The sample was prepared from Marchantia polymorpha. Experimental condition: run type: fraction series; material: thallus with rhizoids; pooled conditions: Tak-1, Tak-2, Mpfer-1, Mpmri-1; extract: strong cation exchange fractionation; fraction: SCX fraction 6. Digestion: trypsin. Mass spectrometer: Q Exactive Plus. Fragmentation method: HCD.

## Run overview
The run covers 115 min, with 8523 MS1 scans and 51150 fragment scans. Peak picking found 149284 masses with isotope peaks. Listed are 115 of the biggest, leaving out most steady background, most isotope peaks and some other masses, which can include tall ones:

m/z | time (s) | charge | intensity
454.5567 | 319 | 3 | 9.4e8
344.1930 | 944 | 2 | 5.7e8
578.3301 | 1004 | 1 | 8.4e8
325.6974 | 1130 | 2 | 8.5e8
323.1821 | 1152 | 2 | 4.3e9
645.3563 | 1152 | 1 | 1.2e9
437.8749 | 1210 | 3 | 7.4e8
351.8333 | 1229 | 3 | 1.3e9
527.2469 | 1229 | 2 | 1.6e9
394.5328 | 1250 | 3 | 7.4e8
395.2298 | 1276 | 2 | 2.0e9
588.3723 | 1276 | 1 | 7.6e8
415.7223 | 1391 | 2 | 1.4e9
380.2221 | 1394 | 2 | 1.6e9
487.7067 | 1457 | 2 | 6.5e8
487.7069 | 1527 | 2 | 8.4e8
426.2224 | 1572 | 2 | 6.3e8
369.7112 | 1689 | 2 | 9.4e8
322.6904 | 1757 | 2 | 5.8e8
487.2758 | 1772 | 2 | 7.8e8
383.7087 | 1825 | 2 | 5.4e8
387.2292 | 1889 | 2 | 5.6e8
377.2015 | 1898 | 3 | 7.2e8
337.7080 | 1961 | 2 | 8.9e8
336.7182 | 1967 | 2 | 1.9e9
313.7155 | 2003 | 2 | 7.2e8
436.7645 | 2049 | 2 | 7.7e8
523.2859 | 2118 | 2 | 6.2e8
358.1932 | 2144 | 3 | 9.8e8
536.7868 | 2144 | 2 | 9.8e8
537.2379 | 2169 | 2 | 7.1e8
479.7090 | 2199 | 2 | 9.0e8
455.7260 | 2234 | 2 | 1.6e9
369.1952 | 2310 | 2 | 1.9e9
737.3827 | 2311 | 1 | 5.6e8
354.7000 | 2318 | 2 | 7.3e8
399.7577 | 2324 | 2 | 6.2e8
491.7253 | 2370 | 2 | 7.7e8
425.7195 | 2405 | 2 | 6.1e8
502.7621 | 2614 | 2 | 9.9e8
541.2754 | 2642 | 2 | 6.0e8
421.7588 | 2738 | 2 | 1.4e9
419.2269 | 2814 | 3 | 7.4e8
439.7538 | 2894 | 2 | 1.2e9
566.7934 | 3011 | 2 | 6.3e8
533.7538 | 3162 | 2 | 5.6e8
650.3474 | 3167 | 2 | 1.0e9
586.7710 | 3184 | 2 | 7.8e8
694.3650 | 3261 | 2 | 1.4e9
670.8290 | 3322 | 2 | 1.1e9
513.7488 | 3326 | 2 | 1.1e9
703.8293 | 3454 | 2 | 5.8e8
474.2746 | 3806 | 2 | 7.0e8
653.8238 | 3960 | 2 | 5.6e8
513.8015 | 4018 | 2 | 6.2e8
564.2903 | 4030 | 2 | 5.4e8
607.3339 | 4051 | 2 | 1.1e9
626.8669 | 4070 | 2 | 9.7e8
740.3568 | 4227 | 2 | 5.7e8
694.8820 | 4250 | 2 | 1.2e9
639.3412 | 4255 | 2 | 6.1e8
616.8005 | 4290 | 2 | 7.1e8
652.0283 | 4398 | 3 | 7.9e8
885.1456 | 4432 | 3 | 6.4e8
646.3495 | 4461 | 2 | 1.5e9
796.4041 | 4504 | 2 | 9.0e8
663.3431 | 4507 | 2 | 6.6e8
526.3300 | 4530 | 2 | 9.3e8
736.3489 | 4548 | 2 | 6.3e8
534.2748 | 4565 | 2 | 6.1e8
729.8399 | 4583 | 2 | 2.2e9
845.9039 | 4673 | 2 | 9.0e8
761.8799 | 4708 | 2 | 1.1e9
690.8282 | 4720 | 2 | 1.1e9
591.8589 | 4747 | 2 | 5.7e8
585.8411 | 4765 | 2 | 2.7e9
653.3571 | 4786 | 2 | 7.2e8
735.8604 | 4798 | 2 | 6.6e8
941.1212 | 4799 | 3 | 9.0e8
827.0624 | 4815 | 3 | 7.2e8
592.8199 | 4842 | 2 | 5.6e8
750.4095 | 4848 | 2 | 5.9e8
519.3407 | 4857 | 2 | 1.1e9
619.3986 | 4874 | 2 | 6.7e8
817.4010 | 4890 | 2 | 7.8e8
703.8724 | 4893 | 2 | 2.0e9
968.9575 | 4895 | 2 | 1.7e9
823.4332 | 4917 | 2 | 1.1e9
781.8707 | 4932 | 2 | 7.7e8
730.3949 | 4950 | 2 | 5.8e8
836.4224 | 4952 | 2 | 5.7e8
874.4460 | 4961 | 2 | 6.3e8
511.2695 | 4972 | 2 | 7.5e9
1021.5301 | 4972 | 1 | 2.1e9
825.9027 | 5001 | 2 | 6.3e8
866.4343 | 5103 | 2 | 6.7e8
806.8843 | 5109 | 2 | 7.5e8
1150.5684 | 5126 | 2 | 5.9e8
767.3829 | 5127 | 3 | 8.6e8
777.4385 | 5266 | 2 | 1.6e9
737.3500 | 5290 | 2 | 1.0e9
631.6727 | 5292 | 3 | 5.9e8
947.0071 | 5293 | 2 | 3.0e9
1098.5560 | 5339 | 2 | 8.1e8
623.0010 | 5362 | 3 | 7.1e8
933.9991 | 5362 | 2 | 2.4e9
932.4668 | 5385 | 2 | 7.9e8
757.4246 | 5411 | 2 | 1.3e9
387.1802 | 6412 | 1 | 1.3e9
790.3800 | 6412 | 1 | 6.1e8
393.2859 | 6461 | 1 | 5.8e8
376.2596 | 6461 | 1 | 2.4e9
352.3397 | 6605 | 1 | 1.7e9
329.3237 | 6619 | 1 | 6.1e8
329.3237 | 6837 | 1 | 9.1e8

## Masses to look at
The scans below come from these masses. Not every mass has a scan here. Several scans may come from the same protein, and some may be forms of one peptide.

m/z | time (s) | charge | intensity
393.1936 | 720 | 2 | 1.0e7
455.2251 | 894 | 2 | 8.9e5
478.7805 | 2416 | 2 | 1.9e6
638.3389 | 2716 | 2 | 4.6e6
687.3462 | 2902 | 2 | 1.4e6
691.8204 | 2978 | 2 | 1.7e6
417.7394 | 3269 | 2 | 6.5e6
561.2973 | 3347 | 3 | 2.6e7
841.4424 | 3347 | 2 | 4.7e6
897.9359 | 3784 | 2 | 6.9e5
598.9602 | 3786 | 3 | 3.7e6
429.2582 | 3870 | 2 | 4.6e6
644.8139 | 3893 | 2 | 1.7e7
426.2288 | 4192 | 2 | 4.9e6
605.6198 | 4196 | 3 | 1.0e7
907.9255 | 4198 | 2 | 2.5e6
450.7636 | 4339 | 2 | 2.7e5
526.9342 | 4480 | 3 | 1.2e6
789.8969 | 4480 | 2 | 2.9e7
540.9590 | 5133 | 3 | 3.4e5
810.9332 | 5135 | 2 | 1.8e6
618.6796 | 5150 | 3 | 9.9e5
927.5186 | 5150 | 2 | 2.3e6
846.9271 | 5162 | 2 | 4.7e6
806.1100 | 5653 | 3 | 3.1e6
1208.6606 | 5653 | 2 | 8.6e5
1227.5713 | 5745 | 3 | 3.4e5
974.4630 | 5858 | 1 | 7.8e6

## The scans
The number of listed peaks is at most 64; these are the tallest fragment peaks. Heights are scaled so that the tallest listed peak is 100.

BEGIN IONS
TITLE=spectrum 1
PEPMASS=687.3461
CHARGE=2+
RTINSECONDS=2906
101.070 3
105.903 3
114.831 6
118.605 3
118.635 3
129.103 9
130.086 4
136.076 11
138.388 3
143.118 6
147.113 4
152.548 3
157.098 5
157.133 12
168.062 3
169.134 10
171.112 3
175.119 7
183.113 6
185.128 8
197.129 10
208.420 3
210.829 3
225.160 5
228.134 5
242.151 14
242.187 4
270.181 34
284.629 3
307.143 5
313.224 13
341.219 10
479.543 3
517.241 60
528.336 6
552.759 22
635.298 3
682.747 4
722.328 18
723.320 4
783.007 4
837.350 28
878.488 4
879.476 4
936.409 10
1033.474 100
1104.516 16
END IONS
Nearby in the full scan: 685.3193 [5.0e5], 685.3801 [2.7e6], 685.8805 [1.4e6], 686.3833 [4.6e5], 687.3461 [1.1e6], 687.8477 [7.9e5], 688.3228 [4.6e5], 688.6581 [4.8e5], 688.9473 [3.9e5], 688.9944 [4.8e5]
Peak identities: a2 at 129.103 | internal-GI-CO at 143.118 | b2 at 157.098 | internal-IA-CO at 157.133 | internal-PV-CO at 169.134 | internal-GI at 171.112 | y1 at 175.119 | internal-IA at 185.128 | internal-PV at 197.129 | internal-GIA at 242.151 | a3 at 242.187 | b3 at 270.181 | a4 at 313.224 | b4 at 341.219 | y9++ at 517.241 | y10++ at 552.759 | y5 at 635.298 | y6 at 722.328 | y7 at 837.350 | y9 at 1033.474 | y10 at 1104.516
Candidate sequences:
1. VGIAPVDSC(+57.02)SNVR, probability 99%
From: Peptidase A1 domain-containing protein (Mp_5g16430, A0AAF6BIZ1)

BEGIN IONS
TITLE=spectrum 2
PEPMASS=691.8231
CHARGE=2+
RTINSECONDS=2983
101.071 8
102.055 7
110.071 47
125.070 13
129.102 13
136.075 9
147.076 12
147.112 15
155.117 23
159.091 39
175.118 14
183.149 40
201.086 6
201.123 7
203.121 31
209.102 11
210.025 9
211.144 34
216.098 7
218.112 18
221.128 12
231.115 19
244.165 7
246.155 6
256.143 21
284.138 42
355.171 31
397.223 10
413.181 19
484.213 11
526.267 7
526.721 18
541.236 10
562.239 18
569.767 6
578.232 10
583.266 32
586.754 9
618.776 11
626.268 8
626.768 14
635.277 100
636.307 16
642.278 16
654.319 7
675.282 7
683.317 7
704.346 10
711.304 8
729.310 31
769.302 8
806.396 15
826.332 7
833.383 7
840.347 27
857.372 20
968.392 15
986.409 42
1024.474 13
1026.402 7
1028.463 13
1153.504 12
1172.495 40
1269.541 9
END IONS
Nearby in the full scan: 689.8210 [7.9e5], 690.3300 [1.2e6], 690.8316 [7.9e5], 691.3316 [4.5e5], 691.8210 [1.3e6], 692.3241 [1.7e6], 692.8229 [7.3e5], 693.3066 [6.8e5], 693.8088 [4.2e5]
Peak identities: Q immonium at 101.071 | E immonium at 102.055 | H immonium at 110.071 | y1 at 147.076 | W immonium at 159.091 | a2 at 183.149 | y2-NH3 at 201.086 | internal-HA at 209.102 | b2 at 211.144 | internal-QS at 216.098 | y2 at 218.112 | internal-PW-CO at 256.143 | internal-PW at 284.138 | y3 at 355.171 | b3 at 397.223 | internal-PWE at 413.181 | y4 at 484.213 | b4 at 526.267 | internal-PWEQ at 541.236 | y10-NH3++ at 578.232 | b10++ at 583.266 | y10++ at 586.754 | b11++ at 618.776 | y11-H2O++ at 626.268 | y11-NH3++ at 626.768 | y11++ at 635.277 | b5-H2O at 636.307 | y6 at 642.278 | b5 at 654.319 | p-NH3++ at 683.317 | y7-H2O at 711.304 | y7 at 729.310 | y8-NH3 at 840.347 | y8 at 857.372 | y9-H2O at 968.392 | y9 at 986.409 | b9 at 1028.463 | y10 at 1172.495 | y11 at 1269.541
Candidate sequences:
1. LPWEQSSAEHAQ, probability 99%
From: Uncharacterized protein (AXG93_2490s1220, A0A176W788)

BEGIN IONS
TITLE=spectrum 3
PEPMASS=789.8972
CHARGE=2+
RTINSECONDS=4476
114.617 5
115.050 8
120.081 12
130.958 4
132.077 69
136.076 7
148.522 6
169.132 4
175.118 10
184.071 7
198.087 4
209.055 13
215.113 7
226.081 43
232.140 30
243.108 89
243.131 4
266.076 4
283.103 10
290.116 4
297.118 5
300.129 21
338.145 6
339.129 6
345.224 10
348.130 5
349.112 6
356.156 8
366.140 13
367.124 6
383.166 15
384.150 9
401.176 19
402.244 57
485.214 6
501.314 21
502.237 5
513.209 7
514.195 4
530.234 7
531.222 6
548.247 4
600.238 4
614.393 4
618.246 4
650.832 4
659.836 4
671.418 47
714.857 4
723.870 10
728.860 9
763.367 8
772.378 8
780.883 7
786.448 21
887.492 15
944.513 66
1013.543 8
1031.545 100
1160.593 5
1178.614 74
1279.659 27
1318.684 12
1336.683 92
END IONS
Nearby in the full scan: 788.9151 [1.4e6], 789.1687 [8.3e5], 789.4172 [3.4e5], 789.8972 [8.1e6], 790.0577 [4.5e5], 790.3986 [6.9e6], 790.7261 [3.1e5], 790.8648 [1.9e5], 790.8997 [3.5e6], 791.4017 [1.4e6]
Peak identities: F immonium at 120.081 | y1 at 175.118 | a2 at 215.113 | b2-NH3 at 226.081 | y2 at 232.140 | b2 at 243.108 | b3-NH3 at 283.103 | b3 at 300.129 | y3 at 345.224 | b4-H2O at 383.166 | b4-NH3 at 384.150 | b4 at 401.176 | y4 at 402.244 | y5 at 501.314 | b5-H2O at 530.234 | b5-NH3 at 531.222 | b5 at 548.247 | y6 at 614.393 | b6-NH3 at 618.246 | y14-H2O++ at 659.836 | y7 at 671.418 | y15-H2O++ at 723.870 | p-H2O++ at 780.883 | y8 at 786.448 | y9 at 887.492 | y10 at 944.513 | y11-H2O at 1013.543 | y11 at 1031.545 | y12-H2O at 1160.593 | y12 at 1178.614 | y13 at 1279.659 | y14 at 1336.683
Candidate sequences:
1. NQGTFSGTDGLVGLGR, probability 99%
From: Peptidase A1 domain-containing protein (Mp_5g16430, A0AAF6BIZ1)

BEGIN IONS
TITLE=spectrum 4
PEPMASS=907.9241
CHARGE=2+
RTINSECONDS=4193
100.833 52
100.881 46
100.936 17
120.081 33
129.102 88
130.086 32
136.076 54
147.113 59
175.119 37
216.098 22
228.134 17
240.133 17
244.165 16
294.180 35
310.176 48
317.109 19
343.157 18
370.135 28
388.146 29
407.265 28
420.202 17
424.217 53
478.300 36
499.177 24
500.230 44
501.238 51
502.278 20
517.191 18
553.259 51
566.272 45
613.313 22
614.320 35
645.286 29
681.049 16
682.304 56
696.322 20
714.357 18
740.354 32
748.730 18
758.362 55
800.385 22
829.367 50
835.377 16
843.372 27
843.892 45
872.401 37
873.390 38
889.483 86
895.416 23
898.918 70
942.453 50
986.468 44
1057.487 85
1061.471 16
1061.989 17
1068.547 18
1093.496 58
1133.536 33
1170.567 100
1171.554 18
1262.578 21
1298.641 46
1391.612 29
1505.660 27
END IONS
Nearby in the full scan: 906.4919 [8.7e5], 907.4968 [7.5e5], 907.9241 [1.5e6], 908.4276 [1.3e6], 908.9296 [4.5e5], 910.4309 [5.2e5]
Peak identities: F immonium at 120.081 | y1-H2O at 129.102 | y1-NH3 at 130.086 | Y immonium at 136.076 | y1 at 147.113 | b3 at 216.098 | y2 at 310.176 | internal-GSGD at 317.109 | b5-H2O at 370.135 | b5 at 388.146 | y3 at 424.217 | b6-H2O at 499.177 | b6 at 517.191 | y4 at 553.259 | b7 at 645.286 | y5 at 682.304 | b13++ at 696.322 | y11++ at 714.357 | b8-H2O at 740.354 | b8 at 758.362 | y13++ at 800.385 | y6 at 829.367 | y14-NH3++ at 835.377 | y14++ at 843.892 | y15++ at 872.401 | b9 at 873.390 | p-H2O++ at 898.918 | y7 at 942.453 | b10 at 986.468 | y8 at 1057.487 | b11 at 1133.536 | y9 at 1170.567 | b12 at 1262.578 | y10 at 1298.641 | b13 at 1391.612 | b14 at 1505.660
Candidate sequences:
1. AGSGDEKLDLFEENYK, probability 99%
From: tripeptidyl-peptidase II (MARPO_0069s0029, A0A2R6WPB9)

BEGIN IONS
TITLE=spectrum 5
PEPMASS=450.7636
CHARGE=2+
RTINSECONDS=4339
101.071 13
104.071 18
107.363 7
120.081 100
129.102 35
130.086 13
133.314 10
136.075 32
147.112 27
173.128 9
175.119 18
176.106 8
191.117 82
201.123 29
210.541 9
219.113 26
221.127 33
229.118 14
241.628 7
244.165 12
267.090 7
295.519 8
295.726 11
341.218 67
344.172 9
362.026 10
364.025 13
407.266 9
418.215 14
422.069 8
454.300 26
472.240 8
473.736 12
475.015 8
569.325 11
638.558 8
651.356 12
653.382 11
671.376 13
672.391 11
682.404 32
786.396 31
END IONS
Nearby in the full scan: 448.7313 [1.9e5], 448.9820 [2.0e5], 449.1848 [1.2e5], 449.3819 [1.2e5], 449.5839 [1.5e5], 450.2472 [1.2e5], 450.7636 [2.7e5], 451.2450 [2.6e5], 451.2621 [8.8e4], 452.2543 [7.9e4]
Peak identities: F immonium at 120.081 | y1-H2O at 129.102 | y1-NH3 at 130.086 | y1 at 147.112 | a2 at 191.117 | internal-LD-CO at 201.123 | b2 at 219.113 | internal-LD at 229.118 | y2 at 244.165 | y3 at 341.218 | y4 at 454.300 | y5 at 569.325 | y6 at 682.404
Candidate sequences:
1. AFLDLPPK, probability 99%
From: SAC domain-containing protein (Mp_6g15950, A0AAF6BSJ2)

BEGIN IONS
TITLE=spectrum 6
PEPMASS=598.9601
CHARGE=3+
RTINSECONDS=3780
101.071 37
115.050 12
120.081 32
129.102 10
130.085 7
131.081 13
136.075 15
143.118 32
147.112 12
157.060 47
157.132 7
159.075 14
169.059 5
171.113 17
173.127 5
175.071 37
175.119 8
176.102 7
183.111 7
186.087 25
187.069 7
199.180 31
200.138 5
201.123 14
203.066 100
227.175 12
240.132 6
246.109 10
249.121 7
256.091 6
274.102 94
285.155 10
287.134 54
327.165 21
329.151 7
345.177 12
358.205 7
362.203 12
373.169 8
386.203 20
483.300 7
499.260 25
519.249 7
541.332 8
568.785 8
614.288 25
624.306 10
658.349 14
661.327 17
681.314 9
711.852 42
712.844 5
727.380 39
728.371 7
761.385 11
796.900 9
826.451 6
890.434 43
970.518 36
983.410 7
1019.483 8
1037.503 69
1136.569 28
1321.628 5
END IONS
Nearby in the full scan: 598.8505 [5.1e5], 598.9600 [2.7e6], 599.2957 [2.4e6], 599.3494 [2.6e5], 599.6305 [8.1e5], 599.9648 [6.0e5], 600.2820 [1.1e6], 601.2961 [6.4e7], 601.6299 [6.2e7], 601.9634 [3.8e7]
Peak identities: Q immonium at 101.071 | F immonium at 120.081 | y1-H2O at 129.102 | y1-NH3 at 130.085 | internal-TG-CO at 131.081 | Y immonium at 136.075 | internal-AV-CO at 143.118 | y1 at 147.112 | internal-TG at 159.075 | internal-AV at 171.113 | internal-VT-CO at 173.127 | a2 at 175.071 | internal-VT-H2O at 183.111 | internal-GQ at 186.087 | internal-DA at 187.069 | internal-VT at 201.123 | b2 at 203.066 | a3 at 246.109 | b3-H2O at 256.091 | b3 at 274.102 | internal-GQV at 285.155 | internal-TGQ at 287.134 | y3-NH3 at 345.177 | y3 at 362.203 | b4 at 373.169 | internal-VTGQ at 386.203 | y4 at 499.260 | y8++ at 519.249 | y9++ at 568.785 | y5 at 614.288 | y10-NH3++ at 624.306 | y11++ at 661.327 | y12++ at 711.852 | y13++ at 761.385 | y14++ at 796.900 | y7 at 890.434 | y8-H2O at 1019.483 | y8 at 1037.503 | y9 at 1136.569
Candidate sequences:
1. SDAVTGQVFYIDHNTK, probability 99%
From: SAC domain-containing protein (Mp_6g15950, A0AAF6BSJ2)

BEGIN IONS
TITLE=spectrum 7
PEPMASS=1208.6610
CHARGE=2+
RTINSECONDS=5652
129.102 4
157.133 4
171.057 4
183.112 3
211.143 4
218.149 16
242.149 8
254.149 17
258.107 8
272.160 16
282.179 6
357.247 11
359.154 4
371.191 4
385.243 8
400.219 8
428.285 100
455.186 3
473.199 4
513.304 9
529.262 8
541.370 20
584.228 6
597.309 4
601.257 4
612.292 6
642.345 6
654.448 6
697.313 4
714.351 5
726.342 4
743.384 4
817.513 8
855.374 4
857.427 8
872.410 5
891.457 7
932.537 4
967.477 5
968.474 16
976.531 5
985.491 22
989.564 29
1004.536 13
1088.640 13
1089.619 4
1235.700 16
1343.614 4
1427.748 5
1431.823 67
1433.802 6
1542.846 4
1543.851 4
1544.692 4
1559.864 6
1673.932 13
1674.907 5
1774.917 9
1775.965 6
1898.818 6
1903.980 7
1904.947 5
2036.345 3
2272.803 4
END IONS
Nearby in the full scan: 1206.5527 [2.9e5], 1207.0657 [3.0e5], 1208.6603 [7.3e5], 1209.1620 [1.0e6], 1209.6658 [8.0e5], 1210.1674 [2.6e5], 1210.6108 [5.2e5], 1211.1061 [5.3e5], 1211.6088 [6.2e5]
Peak identities: y1-H2O at 129.102 | b2-H2O at 183.112 | internal-LP at 211.143 | y2 at 218.149 | internal-IQ at 242.149 | b3-H2O at 254.149 | internal-QE at 258.107 | b3 at 272.160 | internal-PIA at 282.179 | a4 at 357.247 | internal-QET at 359.154 | internal-IQE at 371.191 | b4 at 385.243 | internal-SAIQ at 400.219 | y4 at 428.285 | internal-QETN at 473.199 | b5 at 513.304 | y5 at 541.370 | b6 at 642.345 | y6 at 654.448 | b7 at 743.384 | y7 at 817.513 | b8 at 857.427 | y8 at 932.537 | b9-H2O at 967.477 | b9-NH3 at 968.474 | b9 at 985.491 | y9 at 989.564 | y10 at 1088.640 | y11 at 1235.700 | b13 at 1427.748 | y13 at 1431.823 | y14-NH3 at 1542.846 | y14-NH3 iso1 at 1543.851 | y14 at 1559.864 | y15 at 1673.932 | y17 at 1903.980
Candidate sequences:
1. ISAIQETNQPVFVGDYLLPIAK, probability 99%
From: SAC domain-containing protein (Mp_6g15950, A0AAF6BSJ2)

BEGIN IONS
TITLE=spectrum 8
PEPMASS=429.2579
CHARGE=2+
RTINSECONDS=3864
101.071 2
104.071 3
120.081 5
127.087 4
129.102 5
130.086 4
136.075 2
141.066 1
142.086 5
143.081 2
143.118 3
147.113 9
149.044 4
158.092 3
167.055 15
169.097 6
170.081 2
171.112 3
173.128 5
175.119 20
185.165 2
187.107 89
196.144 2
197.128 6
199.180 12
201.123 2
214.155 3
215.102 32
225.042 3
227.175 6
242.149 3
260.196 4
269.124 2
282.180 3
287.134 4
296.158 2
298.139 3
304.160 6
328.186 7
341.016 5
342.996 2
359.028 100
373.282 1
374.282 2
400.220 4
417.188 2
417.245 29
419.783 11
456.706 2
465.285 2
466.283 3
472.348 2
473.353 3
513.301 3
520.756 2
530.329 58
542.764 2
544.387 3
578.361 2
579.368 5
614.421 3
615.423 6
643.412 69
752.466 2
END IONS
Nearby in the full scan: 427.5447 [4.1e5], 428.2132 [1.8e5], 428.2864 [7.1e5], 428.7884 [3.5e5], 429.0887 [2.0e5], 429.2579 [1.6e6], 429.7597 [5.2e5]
Peak identities: y1-NH3 at 158.092 | y1 at 175.119 | a2 at 187.107 | internal-IL-CO at 199.180 | b2 at 215.102 | internal-IL at 227.175 | y2-NH3 at 287.134 | y2 at 304.160 | b3 at 328.186 | y3-NH3 at 400.220 | y3 at 417.245 | y4-NH3 at 513.301 | y4 at 530.329 | y5 at 643.412
Candidate sequences:
1. DVILLER, probability 99%
From: SAC domain-containing protein (Mp_6g15950, A0AAF6BSJ2)

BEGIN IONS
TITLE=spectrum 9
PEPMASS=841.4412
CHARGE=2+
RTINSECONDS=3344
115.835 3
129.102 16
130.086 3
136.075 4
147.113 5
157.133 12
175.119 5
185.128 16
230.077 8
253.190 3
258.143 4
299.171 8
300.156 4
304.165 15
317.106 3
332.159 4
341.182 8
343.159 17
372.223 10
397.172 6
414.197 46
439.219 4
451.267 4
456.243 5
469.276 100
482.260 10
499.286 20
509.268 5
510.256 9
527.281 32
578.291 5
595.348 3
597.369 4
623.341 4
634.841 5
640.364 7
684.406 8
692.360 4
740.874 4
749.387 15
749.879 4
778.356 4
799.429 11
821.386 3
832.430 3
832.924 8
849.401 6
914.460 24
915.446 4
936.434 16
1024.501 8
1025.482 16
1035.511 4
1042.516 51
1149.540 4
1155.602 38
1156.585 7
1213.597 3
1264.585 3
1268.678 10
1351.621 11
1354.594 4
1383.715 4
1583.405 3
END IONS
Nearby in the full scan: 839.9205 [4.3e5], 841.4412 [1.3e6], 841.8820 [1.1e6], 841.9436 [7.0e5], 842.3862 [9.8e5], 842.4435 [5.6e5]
Peak identities: y1-H2O at 129.102 | y1-NH3 at 130.086 | y1 at 147.113 | a2 at 157.133 | b2 at 185.128 | internal-ND at 230.077 | y2-NH3 at 258.143 | b3 at 299.171 | internal-LND at 343.159 | y3 at 372.223 | b4-NH3 at 397.172 | b4 at 414.197 | y4-H2O at 451.267 | internal-LNDL at 456.243 | y4 at 469.276 | a5 at 499.286 | b5-H2O at 509.268 | b5-NH3 at 510.256 | b5 at 527.281 | y5 at 597.369 | b6-NH3 at 623.341 | y11++ at 634.841 | b6 at 640.364 | y6 at 684.406 | y12++ at 692.360 | y13-NH3++ at 740.874 | y13++ at 749.387 | y7 at 799.429 | p-H2O++ at 832.430 | p-NH3++ at 832.924 | y8 at 914.460 | y9-H2O at 1024.501 | y9-NH3 at 1025.482 | y9 at 1042.516 | y10 at 1155.602 | b11 at 1213.597 | y11 at 1268.678 | y12 at 1383.715
Candidate sequences:
1. ALNDLIQDDSKPPQK, probability 99%
From: tripeptidyl-peptidase II (MARPO_0069s0029, A0A2R6WPB9)

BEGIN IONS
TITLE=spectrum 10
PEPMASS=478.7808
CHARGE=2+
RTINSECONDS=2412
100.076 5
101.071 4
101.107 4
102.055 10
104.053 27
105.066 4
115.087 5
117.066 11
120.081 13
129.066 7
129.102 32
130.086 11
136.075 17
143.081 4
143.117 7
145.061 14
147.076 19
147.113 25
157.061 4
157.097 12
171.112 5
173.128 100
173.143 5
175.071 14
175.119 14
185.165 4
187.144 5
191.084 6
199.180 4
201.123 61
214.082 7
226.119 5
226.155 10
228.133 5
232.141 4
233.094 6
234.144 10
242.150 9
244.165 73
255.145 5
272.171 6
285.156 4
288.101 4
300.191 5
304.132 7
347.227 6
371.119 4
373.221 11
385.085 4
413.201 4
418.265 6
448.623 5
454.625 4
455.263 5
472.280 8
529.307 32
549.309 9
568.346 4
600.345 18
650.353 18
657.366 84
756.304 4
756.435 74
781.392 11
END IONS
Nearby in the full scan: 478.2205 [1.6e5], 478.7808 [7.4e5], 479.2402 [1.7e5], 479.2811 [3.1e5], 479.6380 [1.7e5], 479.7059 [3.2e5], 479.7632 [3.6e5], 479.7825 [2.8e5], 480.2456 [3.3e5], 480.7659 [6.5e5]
Peak identities: internal-GA-CO at 101.071 | internal-GA at 129.066 | internal-VG-CO at 129.102 | internal-VG at 157.097 | a2 at 173.128 | y1 at 175.119 | b2 at 201.123 | internal-VGA at 228.133 | y2-NH3 at 255.145 | y2 at 272.171 | internal-VGAG at 285.156 | b3 at 300.191 | y3 at 373.221 | y4-NH3 at 455.263 | y5 at 529.307 | y6 at 600.345 | y7 at 657.366 | y8 at 756.435
Candidate sequences:
1. SIVGAGVTPR, probability 99%
From: Peptidase A1 domain-containing protein (Mp_5g16430, A0AAF6BIZ1)
Probably co-isolated: SSMTMALSK/2 at m/z 478.23, with y1 at 147.113 | b2 at 175.071 | y2 at 234.144 | y3 at 347.227 | y4 at 418.265 | y5 at 549.309 | y6 at 650.353 | y7 at 781.392

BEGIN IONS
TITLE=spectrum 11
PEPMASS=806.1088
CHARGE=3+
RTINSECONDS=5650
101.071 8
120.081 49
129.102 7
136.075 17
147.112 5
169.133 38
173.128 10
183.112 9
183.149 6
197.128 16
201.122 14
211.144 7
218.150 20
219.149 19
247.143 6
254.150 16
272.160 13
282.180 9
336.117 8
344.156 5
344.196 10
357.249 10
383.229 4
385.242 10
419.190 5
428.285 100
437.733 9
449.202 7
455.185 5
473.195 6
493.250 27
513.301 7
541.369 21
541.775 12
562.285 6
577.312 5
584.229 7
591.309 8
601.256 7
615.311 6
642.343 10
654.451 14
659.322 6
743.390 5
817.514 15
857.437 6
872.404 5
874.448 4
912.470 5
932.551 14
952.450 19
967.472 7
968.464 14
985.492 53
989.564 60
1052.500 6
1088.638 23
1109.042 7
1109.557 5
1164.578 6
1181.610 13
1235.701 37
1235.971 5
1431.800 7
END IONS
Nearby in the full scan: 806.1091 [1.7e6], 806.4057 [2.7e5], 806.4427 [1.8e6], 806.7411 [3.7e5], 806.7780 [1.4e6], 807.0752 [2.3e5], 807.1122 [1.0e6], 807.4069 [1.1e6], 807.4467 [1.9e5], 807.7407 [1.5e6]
Same neutral mass as scan 7, in a different charge state and at about the same time. Recurring here: scan 7's y4, y5, y6, y7, y8, y9, y10 and y11.
Peak identities: Q immonium at 101.071 | F immonium at 120.081 | y1-H2O at 129.102 | Y immonium at 136.075 | y1 at 147.112 | internal-PV-CO at 169.133 | a2 at 173.128 | b2-H2O at 183.112 | internal-LP-CO at 183.149 | internal-PV at 197.128 | b2 at 201.122 | internal-LP at 211.144 | y2 at 218.150 | internal-VF-CO at 219.149 | internal-VF at 247.143 | b3-H2O at 254.150 | b3 at 272.160 | internal-PIA at 282.180 | internal-GDY at 336.117 | internal-TNQ at 344.156 | internal-PVF at 344.196 | a4 at 357.249 | b4 at 385.242 | internal-FVGD at 419.190 | y4 at 428.285 | internal-GDYL at 449.202 | internal-QETN at 473.195 | b5 at 513.301 | y5 at 541.369 | internal-PVFVGD at 615.311 | b6 at 642.343 | y6 at 654.451 | b7 at 743.390 | y7 at 817.514 | b8 at 857.437 | y8 at 932.551 | b9-H2O at 967.472 | b9-NH3 at 968.464 | b9 at 985.492 | y9 at 989.564 | y10 at 1088.638 | b11-NH3 at 1164.578 | b11 at 1181.610 | y11 at 1235.701
Candidate sequences:
1. ISAIQETNQPVFVGDYLLPIAK, probability 99%
From: SAC domain-containing protein (Mp_6g15950, A0AAF6BSJ2)

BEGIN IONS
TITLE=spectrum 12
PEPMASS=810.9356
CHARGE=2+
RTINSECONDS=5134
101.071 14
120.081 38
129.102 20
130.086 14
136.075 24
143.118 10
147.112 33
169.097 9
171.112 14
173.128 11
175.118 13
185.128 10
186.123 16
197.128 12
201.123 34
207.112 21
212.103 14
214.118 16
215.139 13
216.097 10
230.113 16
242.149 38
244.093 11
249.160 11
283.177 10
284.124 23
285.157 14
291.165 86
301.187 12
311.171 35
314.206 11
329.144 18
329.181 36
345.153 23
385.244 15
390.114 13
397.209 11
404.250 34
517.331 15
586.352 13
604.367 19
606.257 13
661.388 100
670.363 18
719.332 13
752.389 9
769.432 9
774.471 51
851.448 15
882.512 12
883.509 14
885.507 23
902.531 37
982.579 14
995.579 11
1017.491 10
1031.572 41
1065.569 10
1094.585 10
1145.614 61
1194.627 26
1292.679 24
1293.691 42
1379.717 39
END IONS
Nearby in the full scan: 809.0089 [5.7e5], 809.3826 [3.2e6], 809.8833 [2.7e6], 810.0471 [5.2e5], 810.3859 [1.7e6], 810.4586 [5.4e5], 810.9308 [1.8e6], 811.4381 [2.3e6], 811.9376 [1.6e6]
Peak identities: a2 at 101.071 | F immonium at 120.081 | y1-H2O at 129.102 | y1-NH3 at 130.086 | internal-IG-CO at 143.118 | y1 at 147.112 | internal-IG at 171.112 | internal-IS-CO at 173.128 | internal-AI at 185.128 | internal-IS at 201.123 | internal-NE-CO at 216.097 | b3 at 242.149 | internal-NE at 244.093 | y3 at 291.165 | a4 at 301.187 | b4-H2O at 311.171 | internal-SLI at 314.206 | b4 at 329.181 | y4 at 404.250 | y5 at 517.331 | y6-H2O at 586.352 | y6 at 604.367 | y7 at 661.388 | b7 at 719.332 | y8 at 774.471 | y9-NH3 at 885.507 | y9 at 902.531 | b10 at 1017.491 | y10 at 1031.572 | y11 at 1145.614 | y12 at 1292.679 | y13 at 1379.717
Candidate sequences:
1. GAISFNEQIGSLIGSK, probability 99%
From: Peptidase A1 domain-containing protein (Mp_5g16430, A0AAF6BIZ1)

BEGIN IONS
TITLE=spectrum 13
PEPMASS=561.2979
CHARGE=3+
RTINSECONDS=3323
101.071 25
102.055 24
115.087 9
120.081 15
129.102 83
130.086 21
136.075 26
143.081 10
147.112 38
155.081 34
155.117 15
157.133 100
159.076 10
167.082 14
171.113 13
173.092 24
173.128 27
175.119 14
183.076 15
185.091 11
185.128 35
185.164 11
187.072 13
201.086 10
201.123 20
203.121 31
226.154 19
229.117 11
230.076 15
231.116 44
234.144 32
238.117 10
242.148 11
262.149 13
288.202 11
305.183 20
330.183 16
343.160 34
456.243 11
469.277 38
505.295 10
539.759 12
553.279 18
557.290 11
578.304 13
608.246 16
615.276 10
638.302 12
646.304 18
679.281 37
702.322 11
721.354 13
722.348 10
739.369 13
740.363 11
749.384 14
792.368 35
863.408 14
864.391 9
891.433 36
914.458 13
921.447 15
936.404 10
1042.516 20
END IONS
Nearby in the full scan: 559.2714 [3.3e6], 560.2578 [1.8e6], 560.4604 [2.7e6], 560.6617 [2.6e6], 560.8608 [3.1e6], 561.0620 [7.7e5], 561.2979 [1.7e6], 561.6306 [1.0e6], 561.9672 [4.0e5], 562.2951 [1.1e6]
The same neutral mass as scan 9, in a different charge state and at about the same time. Recurring here: that scan's b2, y1, y4, y8, y9 and y13++.
Peak identities: Q immonium at 101.071 | y1-H2O at 129.102 | y1-NH3 at 130.086 | y1 at 147.112 | a2 at 157.133 | b2 at 185.128 | internal-LND at 343.160 | internal-LNDL at 456.243 | y4 at 469.277 | y10++ at 578.304 | y13++ at 749.384 | y8 at 914.458 | y9 at 1042.516
Candidate sequences:
1. ALNDLIQDDSKPPQK, probability 90%
From: tripeptidyl-peptidase II (MARPO_0069s0029, A0A2R6WPB9)

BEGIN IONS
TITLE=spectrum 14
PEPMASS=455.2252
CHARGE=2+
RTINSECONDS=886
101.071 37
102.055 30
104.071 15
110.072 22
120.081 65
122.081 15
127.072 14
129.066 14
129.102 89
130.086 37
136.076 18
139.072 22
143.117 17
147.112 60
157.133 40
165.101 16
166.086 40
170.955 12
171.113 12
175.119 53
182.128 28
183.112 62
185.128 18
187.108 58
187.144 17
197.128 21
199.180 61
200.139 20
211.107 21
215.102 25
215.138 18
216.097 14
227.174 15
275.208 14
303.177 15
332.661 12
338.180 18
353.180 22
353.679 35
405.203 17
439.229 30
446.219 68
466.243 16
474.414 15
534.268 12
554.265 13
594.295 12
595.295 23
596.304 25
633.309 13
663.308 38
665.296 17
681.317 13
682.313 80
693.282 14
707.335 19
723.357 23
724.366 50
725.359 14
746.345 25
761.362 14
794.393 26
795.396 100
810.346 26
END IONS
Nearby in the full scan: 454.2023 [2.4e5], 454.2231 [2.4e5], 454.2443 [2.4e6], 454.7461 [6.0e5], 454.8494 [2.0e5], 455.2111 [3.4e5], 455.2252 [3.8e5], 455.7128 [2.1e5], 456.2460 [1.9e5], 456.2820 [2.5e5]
Peak identities: a1 at 101.071 | E immonium at 102.055 | Y immonium at 136.076 | y1 at 175.119 | a2 at 200.139 | b2-NH3 at 211.107 | y5-H2O++ at 332.661 | y2 at 338.180 | y3 at 439.229 | p-H2O++ at 446.219 | b5-H2O at 554.265 | y5-NH3 at 665.296 | y5 at 682.313
Candidate sequences:
1. QVNETYR, probability 85%
From: RNA uridylyltransferase (AXG93_1633s1070, A0A176VSR3)

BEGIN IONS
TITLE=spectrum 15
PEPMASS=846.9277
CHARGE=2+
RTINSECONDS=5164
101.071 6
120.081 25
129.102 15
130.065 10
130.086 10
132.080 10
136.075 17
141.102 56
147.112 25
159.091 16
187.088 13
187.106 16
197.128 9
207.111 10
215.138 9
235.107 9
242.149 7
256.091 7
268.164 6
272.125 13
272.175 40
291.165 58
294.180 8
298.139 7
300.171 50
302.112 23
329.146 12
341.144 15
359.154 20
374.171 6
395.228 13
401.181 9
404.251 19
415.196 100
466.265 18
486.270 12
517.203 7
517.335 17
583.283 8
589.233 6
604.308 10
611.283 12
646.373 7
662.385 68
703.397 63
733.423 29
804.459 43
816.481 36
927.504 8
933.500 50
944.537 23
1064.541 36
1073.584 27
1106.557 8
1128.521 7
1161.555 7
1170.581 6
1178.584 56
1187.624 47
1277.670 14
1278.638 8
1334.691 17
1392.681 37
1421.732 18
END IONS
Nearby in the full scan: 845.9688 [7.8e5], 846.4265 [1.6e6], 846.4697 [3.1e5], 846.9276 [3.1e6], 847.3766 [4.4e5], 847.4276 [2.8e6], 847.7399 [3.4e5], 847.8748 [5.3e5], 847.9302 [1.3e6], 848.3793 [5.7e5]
Peak identities: Q immonium at 101.071 | F immonium at 120.081 | y1-H2O at 129.102 | y1-NH3 at 130.086 | y1 at 147.112 | b3 at 272.125 | y3 at 291.165 | b4-H2O at 341.144 | b4 at 359.154 | y4 at 404.251 | y5 at 517.335 | y6 at 646.373 | y7 at 703.397 | y8 at 816.481 | y9-NH3 at 927.504 | y9 at 944.537 | y10 at 1073.584 | y11-NH3 at 1170.581 | y11 at 1187.624 | y12 at 1334.691 | y13 at 1421.732
Candidate sequences:
1. GDVSFNEQIGELIGSK, probability 99%
From: a variant or close relative of Peptidase A1 domain-containing protein (Mp_5g16430, A0AAF6BIZ1)
Probably co-isolated: LWDVNMEAAPVATFK/2 at m/z 846.43, with y2 at 294.180 | b2 at 300.171 | y3 at 395.228 | b3 at 415.196 | y4 at 466.265 | y6 at 662.385 | y7 at 733.423 | y8 at 804.459 | y9 at 933.500 | y10 at 1064.541 | y11 at 1178.584 | y13 at 1392.681

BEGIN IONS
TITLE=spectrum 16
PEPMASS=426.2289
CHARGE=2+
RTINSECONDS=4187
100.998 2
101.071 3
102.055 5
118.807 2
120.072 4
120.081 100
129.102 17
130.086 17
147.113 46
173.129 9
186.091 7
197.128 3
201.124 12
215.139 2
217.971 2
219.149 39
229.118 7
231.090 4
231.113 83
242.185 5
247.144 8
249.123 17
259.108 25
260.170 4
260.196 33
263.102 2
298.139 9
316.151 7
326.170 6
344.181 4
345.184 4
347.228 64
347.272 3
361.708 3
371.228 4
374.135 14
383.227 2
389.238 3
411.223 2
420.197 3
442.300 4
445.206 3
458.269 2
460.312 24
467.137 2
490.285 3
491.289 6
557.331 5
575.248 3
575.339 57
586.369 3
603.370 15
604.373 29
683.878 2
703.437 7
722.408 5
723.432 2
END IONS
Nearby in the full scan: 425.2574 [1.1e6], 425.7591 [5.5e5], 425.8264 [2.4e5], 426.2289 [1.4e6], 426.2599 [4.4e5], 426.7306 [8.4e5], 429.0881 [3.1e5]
Peak identities: a1 at 102.055 | F immonium at 120.081 | y1-H2O at 129.102 | y1-NH3 at 130.086 | y1 at 147.113 | internal-LS-CO at 173.129 | internal-LS at 201.124 | internal-DL at 229.118 | y2-H2O at 242.185 | a2 at 249.123 | b2-H2O at 259.108 | y2 at 260.196 | internal-FD at 263.102 | internal-DLS-H2O at 298.139 | internal-DLS at 316.151 | y3 at 347.228 | y6++ at 361.708 | b3-H2O at 374.135 | y4-H2O at 442.300 | y4 at 460.312 | y5-H2O at 557.331 | y5 at 575.339 | y6 at 722.408
Candidate sequences:
1. EFDLSLK, probability 98%
From: SAC domain-containing protein (Mp_6g15950, A0AAF6BSJ2)

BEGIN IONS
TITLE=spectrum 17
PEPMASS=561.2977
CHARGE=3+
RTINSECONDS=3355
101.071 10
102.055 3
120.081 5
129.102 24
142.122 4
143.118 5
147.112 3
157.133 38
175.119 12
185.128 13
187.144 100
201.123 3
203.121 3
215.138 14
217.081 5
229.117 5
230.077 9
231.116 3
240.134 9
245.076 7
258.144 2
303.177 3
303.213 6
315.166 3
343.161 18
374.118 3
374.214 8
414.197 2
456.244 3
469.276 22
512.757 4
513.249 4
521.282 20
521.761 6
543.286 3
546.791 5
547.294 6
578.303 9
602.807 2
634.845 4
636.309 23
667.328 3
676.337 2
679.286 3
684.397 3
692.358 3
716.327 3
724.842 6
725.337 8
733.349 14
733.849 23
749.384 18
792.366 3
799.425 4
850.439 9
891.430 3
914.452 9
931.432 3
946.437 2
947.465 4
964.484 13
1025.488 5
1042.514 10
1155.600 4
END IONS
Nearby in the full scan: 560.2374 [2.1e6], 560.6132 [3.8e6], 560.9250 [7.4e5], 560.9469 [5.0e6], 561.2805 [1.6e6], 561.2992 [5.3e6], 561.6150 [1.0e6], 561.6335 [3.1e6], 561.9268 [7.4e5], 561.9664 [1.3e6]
Same precursor as scan 13. Shared peaks include that scan's b2, y1, y4, y8, y9, y10++ and y13++.
Peak identities: Q immonium at 101.071 | y1-H2O at 129.102 | y1 at 147.112 | a2 at 157.133 | b2 at 185.128 | y2-NH3 at 258.144 | internal-LND at 343.161 | b4 at 414.197 | internal-LNDL at 456.244 | y4 at 469.276 | y9-H2O++ at 512.757 | y9-NH3++ at 513.249 | y9++ at 521.761 | y10++ at 578.303 | y11++ at 634.845 | y6 at 684.397 | y12++ at 692.358 | y13++ at 749.384 | y7 at 799.425 | y8 at 914.452 | y9-NH3 at 1025.488 | y9 at 1042.514 | y10 at 1155.600
Candidate sequences:
1. ALNDLIQDDSKPPQK, probability 99%
From: tripeptidyl-peptidase II (MARPO_0069s0029, A0A2R6WPB9)

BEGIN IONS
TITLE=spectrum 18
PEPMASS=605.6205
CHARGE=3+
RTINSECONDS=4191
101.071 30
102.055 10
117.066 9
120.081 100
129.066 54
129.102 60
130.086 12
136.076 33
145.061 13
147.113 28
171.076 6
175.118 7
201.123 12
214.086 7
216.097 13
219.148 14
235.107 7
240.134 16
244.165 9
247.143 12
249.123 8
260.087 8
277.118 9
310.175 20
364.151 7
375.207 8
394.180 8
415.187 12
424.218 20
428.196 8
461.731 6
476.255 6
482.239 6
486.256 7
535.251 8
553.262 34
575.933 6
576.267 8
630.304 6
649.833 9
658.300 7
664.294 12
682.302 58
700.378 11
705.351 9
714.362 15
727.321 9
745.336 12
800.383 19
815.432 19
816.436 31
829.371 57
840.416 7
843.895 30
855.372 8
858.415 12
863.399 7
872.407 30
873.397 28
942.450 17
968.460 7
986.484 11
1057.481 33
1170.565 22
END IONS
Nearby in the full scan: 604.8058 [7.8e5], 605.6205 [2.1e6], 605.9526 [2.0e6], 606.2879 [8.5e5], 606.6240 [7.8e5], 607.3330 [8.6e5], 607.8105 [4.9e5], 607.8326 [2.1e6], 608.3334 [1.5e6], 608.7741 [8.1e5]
Same neutral mass as scan 4, in a different charge state and at about the same time. Recurring here: scan 4's y6, y7, y8, y9, y11++, y13++, y14++ and y15++.
Peak identities: a2 at 101.071 | E immonium at 102.055 | internal-GS-CO at 117.066 | F immonium at 120.081 | b2 at 129.066 | y1-H2O at 129.102 | y1-NH3 at 130.086 | Y immonium at 136.076 | internal-GS at 145.061 | y1 at 147.113 | b3 at 216.097 | internal-FE-CO at 249.123 | internal-SGD at 260.087 | internal-FE at 277.118 | y2 at 310.175 | y6++ at 415.187 | y3 at 424.218 | b9-H2O++ at 428.196 | internal-DEKL at 486.256 | y4-H2O at 535.251 | y4 at 553.262 | y10++ at 649.833 | y5-H2O at 664.294 | y5 at 682.302 | y11-H2O++ at 705.351 | y11++ at 714.362 | y13++ at 800.383 | y6 at 829.371 | y14++ at 843.895 | y15-H2O++ at 863.399 | y15++ at 872.407 | b9 at 873.397 | y7 at 942.450 | b10-H2O at 968.460 | b10 at 986.484 | y8 at 1057.481 | y9 at 1170.565
Candidate sequences:
1. AGSGDEKLDLFEENYK, probability 99%
From: tripeptidyl-peptidase II (MARPO_0069s0029, A0A2R6WPB9)
Probably co-isolated: VFM(+15.99)PLETPMK/2 at m/z 604.81, with b2 at 247.143 | y3 at 375.207 | b3 at 394.180 | y4 at 476.255 | y7 at 815.432

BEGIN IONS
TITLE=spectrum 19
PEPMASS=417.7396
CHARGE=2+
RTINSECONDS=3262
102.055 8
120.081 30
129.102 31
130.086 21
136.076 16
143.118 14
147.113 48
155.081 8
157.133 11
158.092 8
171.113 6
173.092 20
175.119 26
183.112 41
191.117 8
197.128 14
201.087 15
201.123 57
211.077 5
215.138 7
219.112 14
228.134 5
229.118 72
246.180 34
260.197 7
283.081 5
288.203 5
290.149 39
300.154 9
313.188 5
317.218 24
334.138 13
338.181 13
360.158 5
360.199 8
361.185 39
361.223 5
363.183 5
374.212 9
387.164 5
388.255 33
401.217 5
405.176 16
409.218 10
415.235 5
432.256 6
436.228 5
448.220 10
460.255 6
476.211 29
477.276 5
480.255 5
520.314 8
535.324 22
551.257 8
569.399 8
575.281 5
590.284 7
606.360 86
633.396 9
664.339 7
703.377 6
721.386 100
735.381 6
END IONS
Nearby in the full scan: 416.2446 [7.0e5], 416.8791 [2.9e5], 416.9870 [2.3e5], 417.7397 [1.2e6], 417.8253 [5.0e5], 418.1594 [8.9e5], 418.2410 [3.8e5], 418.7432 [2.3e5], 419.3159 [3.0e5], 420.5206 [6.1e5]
Peak identities: F immonium at 120.081 | y1-H2O at 129.102 | y1-NH3 at 130.086 | internal-AV-CO at 143.118 | y1 at 147.113 | internal-AV at 171.113 | internal-AF-CO at 191.117 | a2 at 201.123 | internal-AF at 219.112 | b2 at 229.118 | y2 at 246.180 | internal-AFA at 290.149 | b3 at 300.154 | y3 at 317.218 | internal-DAF at 334.138 | internal-AFAA at 361.185 | y4 at 388.255 | internal-DAFA at 405.176 | y5 at 535.324 | y6 at 606.360 | y7-H2O at 703.377 | y7 at 721.386
Candidate sequences:
1. LDAFAAVK, probability 99%
From: SAC domain-containing protein (Mp_6g15950, A0AAF6BSJ2)

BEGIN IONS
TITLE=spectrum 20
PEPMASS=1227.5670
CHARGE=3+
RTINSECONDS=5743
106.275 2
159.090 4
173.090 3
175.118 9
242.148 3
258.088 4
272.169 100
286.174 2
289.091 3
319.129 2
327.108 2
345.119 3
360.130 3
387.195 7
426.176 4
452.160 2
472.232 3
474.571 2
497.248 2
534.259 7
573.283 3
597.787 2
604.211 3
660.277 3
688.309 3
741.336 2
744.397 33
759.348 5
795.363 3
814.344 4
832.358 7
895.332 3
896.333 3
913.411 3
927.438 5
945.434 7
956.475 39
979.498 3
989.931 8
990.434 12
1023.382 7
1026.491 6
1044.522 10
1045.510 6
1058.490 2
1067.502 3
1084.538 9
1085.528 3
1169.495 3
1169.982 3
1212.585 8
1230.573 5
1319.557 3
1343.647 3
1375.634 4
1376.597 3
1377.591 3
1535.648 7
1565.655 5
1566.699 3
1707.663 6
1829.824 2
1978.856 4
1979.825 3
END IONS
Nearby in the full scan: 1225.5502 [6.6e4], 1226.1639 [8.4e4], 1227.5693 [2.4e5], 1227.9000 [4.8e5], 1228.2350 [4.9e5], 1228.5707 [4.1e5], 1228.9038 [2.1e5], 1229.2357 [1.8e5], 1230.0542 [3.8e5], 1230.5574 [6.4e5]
Peak identities: W immonium at 159.090 | b2 at 173.090 | y1 at 175.118 | internal-LQ at 242.148 | internal-PC(+57.02) at 258.088 | y2 at 272.169 | b3 at 286.174 | internal-QC(+57.02) at 289.091 | internal-PC(+57.02)S-H2O at 327.108 | internal-PC(+57.02)S at 345.119 | internal-QC(+57.02)A at 360.130 | y3 at 387.195 | b5 at 472.232 | y4 at 534.259 | b6 at 573.283 | y10-H2O++ at 597.787 | y6 at 744.397 | y12-H2O++ at 759.348 | b9-H2O at 814.344 | b9 at 832.358 | b10-H2O at 927.438 | b10 at 945.434 | y8 at 956.475 | y16++ at 989.931 | y16++ iso1 at 990.434 | b11-H2O at 1026.491 | b11 at 1044.522 | y9-NH3 at 1067.502 | y9 at 1084.538 | y19++ at 1169.495 | y10 at 1212.585 | b12 at 1230.573 | y11 at 1375.634 | y16 at 1978.856
Candidate sequences:
1. TAIADTGSDLVWLQC(+57.02)APC(+57.02)SVC(+57.02)YQQPDPLFDPR, probability 99%
From: Peptidase A1 domain-containing protein (Mp_5g16430, A0AAF6BIZ1)

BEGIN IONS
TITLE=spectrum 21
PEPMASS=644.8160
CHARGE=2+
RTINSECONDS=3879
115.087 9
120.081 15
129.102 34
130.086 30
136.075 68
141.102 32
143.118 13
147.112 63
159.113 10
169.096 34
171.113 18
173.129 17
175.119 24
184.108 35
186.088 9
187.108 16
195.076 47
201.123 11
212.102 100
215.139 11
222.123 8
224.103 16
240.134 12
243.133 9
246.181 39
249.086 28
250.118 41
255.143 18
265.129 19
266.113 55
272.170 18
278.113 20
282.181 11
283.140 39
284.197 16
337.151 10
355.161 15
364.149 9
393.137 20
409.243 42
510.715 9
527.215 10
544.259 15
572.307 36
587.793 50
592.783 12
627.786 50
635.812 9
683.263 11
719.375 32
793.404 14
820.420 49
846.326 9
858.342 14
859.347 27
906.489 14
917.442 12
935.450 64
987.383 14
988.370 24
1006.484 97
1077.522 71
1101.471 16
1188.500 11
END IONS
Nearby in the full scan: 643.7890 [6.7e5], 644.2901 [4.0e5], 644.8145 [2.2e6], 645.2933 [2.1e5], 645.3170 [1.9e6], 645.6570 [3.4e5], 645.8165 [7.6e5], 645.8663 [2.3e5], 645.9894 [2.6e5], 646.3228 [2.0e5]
Peak identities: F immonium at 120.081 | y1-H2O at 129.102 | y1-NH3 at 130.086 | Y immonium at 136.075 | internal-PA-CO at 141.102 | y1 at 147.112 | internal-PA at 169.096 | a2 at 184.108 | b2-NH3 at 195.076 | b2 at 212.102 | internal-PAA at 240.134 | y2 at 246.181 | a3 at 255.143 | b3-H2O at 265.129 | b3-NH3 at 266.113 | b3 at 283.140 | b4-NH3 at 337.151 | internal-PAAD at 355.161 | internal-DTF at 364.149 | y3 at 409.243 | internal-DTFY at 527.215 | y4 at 572.307 | y10++ at 587.793 | p-H2O++ at 635.812 | y5 at 719.375 | y6 at 820.420 | y7-H2O at 917.442 | y7 at 935.450 | y8 at 1006.484 | y9 at 1077.522
Candidate sequences:
1. NPAADTFYYVK, probability 99%
From: Peptidase A1 domain-containing protein (Mp_5g16430, A0AAF6BIZ1)

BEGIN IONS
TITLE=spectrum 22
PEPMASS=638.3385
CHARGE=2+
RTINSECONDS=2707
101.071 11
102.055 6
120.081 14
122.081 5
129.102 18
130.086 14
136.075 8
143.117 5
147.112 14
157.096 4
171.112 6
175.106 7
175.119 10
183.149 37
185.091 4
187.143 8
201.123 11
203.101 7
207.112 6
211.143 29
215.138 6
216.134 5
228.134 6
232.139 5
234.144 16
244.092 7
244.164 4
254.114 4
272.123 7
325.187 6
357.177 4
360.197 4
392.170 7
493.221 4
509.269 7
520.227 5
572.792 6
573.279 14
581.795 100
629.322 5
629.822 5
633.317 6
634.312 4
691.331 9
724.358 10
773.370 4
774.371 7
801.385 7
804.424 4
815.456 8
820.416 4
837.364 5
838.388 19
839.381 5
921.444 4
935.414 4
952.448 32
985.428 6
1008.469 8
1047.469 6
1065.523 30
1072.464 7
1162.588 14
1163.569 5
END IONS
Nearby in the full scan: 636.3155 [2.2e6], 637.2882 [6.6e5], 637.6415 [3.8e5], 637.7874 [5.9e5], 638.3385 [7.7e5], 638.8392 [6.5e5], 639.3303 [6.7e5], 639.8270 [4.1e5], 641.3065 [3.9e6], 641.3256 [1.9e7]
Peak identities: Q immonium at 101.071 | F immonium at 120.081 | y1-H2O at 129.102 | y1-NH3 at 130.086 | y1 at 147.112 | a2 at 183.149 | b2 at 211.143 | y2-H2O at 216.134 | internal-LN at 228.134 | y2 at 234.144 | internal-PLN at 325.187 | y4 at 509.269 | y10-H2O++ at 572.792 | y10-NH3++ at 573.279 | y10++ at 581.795 | p-H2O++ at 629.322 | p-NH3++ at 629.822 | y6 at 724.358 | y8-NH3 at 935.414 | y8 at 952.448 | y9 at 1065.523 | y10 at 1162.588
Candidate sequences:
1. IPLNNSQFQSK, probability 99%
From: SAC domain-containing protein (Mp_6g15950, A0AAF6BSJ2)

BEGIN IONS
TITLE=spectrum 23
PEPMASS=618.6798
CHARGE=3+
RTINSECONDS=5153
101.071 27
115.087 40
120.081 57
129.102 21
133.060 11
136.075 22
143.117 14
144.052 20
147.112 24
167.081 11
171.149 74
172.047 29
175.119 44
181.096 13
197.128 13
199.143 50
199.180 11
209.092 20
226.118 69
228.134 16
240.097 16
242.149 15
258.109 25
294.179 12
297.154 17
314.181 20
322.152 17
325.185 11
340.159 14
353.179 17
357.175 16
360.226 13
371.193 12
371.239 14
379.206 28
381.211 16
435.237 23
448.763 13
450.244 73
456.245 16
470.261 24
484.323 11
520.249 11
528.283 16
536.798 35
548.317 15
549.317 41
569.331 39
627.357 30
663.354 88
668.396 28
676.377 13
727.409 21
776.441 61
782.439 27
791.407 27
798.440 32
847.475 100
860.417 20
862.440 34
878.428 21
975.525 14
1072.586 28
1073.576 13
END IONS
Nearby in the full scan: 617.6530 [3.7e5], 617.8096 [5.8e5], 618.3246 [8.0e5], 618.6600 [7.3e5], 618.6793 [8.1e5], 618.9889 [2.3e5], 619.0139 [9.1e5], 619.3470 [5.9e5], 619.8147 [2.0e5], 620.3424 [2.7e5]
Peak identities: Q immonium at 101.071 | F immonium at 120.081 | a2 at 171.149 | y1 at 175.119 | b2 at 199.143 | internal-PQ at 226.118 | internal-LN at 228.134 | internal-EQ-H2O at 240.097 | internal-QL at 242.149 | internal-EQ at 258.109 | internal-PQA at 297.154 | internal-NPQ at 340.159 | internal-EQL-H2O at 353.179 | internal-VEQ at 357.175 | internal-EQL at 371.193 | y3 at 379.206 | y4 at 450.244 | b4 at 456.245 | internal-VEQL at 470.261 | y10-NH3++ at 528.283 | y10++ at 536.798 | y5 at 549.317 | b5 at 569.331 | y6 at 663.354 | b6 at 668.396 | y7 at 776.441 | b7 at 782.439 | y8 at 847.475 | y9 at 975.525 | y10 at 1072.586
Candidate sequences:
1. VVEQLVNPQALNVAGFR, probability 99%
From: SAC domain-containing protein (Mp_6g15950, A0AAF6BSJ2)

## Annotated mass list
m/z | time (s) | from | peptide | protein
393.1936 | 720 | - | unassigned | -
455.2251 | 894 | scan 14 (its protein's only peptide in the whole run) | QVNETYR | RNA uridylyltransferase (A0A176VSR3) (rests on one peptide)
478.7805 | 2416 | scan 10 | SIVGAGVTPR | Peptidase A1 domain-containing protein (A0AAF6BIZ1)
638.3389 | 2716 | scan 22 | IPLNNSQFQSK | SAC domain-containing protein (A0AAF6BSJ2)
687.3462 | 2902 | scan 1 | VGIAPVDSC(+57.02)SNVR | Peptidase A1 domain-containing protein (A0AAF6BIZ1)
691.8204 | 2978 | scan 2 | LPWEQSSAEHAQ | Uncharacterized protein (A0A176W788)
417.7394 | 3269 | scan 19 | LDAFAAVK | SAC domain-containing protein (A0AAF6BSJ2)
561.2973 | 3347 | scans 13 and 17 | ALNDLIQDDSKPPQK | tripeptidyl-peptidase II (A0A2R6WPB9)
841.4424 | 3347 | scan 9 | ALNDLIQDDSKPPQK | tripeptidyl-peptidase II (A0A2R6WPB9)
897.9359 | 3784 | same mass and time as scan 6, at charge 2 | SDAVTGQVFYIDHNTK | SAC domain-containing protein (A0AAF6BSJ2)
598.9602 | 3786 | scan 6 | SDAVTGQVFYIDHNTK | SAC domain-containing protein (A0AAF6BSJ2)
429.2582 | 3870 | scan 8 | DVILLER | SAC domain-containing protein (A0AAF6BSJ2)
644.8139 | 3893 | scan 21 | NPAADTFYYVK | Peptidase A1 domain-containing protein (A0AAF6BIZ1)
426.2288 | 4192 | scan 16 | EFDLSLK | SAC domain-containing protein (A0AAF6BSJ2)
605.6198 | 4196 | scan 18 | AGSGDEKLDLFEENYK | tripeptidyl-peptidase II (A0A2R6WPB9)
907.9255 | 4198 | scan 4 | AGSGDEKLDLFEENYK | tripeptidyl-peptidase II (A0A2R6WPB9)
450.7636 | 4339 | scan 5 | AFLDLPPK | SAC domain-containing protein (A0AAF6BSJ2)
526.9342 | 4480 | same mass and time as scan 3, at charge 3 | NQGTFSGTDGLVGLGR | Peptidase A1 domain-containing protein (A0AAF6BIZ1)
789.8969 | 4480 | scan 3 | NQGTFSGTDGLVGLGR | Peptidase A1 domain-containing protein (A0AAF6BIZ1)
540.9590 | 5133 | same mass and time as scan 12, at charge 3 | GAISFNEQIGSLIGSK | Peptidase A1 domain-containing protein (A0AAF6BIZ1)
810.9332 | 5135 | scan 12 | GAISFNEQIGSLIGSK | Peptidase A1 domain-containing protein (A0AAF6BIZ1)
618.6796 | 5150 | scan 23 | VVEQLVNPQALNVAGFR | SAC domain-containing protein (A0AAF6BSJ2)
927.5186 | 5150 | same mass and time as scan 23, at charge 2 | VVEQLVNPQALNVAGFR | SAC domain-containing protein (A0AAF6BSJ2)
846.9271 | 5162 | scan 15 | GDVSFNEQIGELIGSK | a variant or close relative of Peptidase A1 domain-containing protein (A0AAF6BIZ1)
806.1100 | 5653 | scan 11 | ISAIQETNQPVFVGDYLLPIAK | SAC domain-containing protein (A0AAF6BSJ2)
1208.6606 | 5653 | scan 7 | ISAIQETNQPVFVGDYLLPIAK | SAC domain-containing protein (A0AAF6BSJ2)
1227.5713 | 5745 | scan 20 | TAIADTGSDLVWLQC(+57.02)APC(+57.02)SVC(+57.02)YQQPDPLFDPR | Peptidase A1 domain-containing protein (A0AAF6BIZ1)
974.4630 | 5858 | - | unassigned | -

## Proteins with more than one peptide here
- Scans 1, 3, 10, 12, 15, 20 and 21: 7 peptides of Peptidase A1 domain-containing protein (Mp_5g16430, A0AAF6BIZ1) or of its close relatives.
- Scans 4, 9, 13, 17 and 18: 2 peptides of tripeptidyl-peptidase II (MARPO_0069s0029, A0A2R6WPB9). These scans cover residues 1232-1247 and 1280-1294 of its 1331 residues.
- Scans 5, 6, 7, 8, 11, 16, 19, 22 and 23: 8 peptides of SAC domain-containing protein (Mp_6g15950, A0AAF6BSJ2). These scans cover residues 130-140, 530-545, 850-856, 1202-1208, 1477-1484, 1503-1527 and 1564-1585 of its 1661 residues.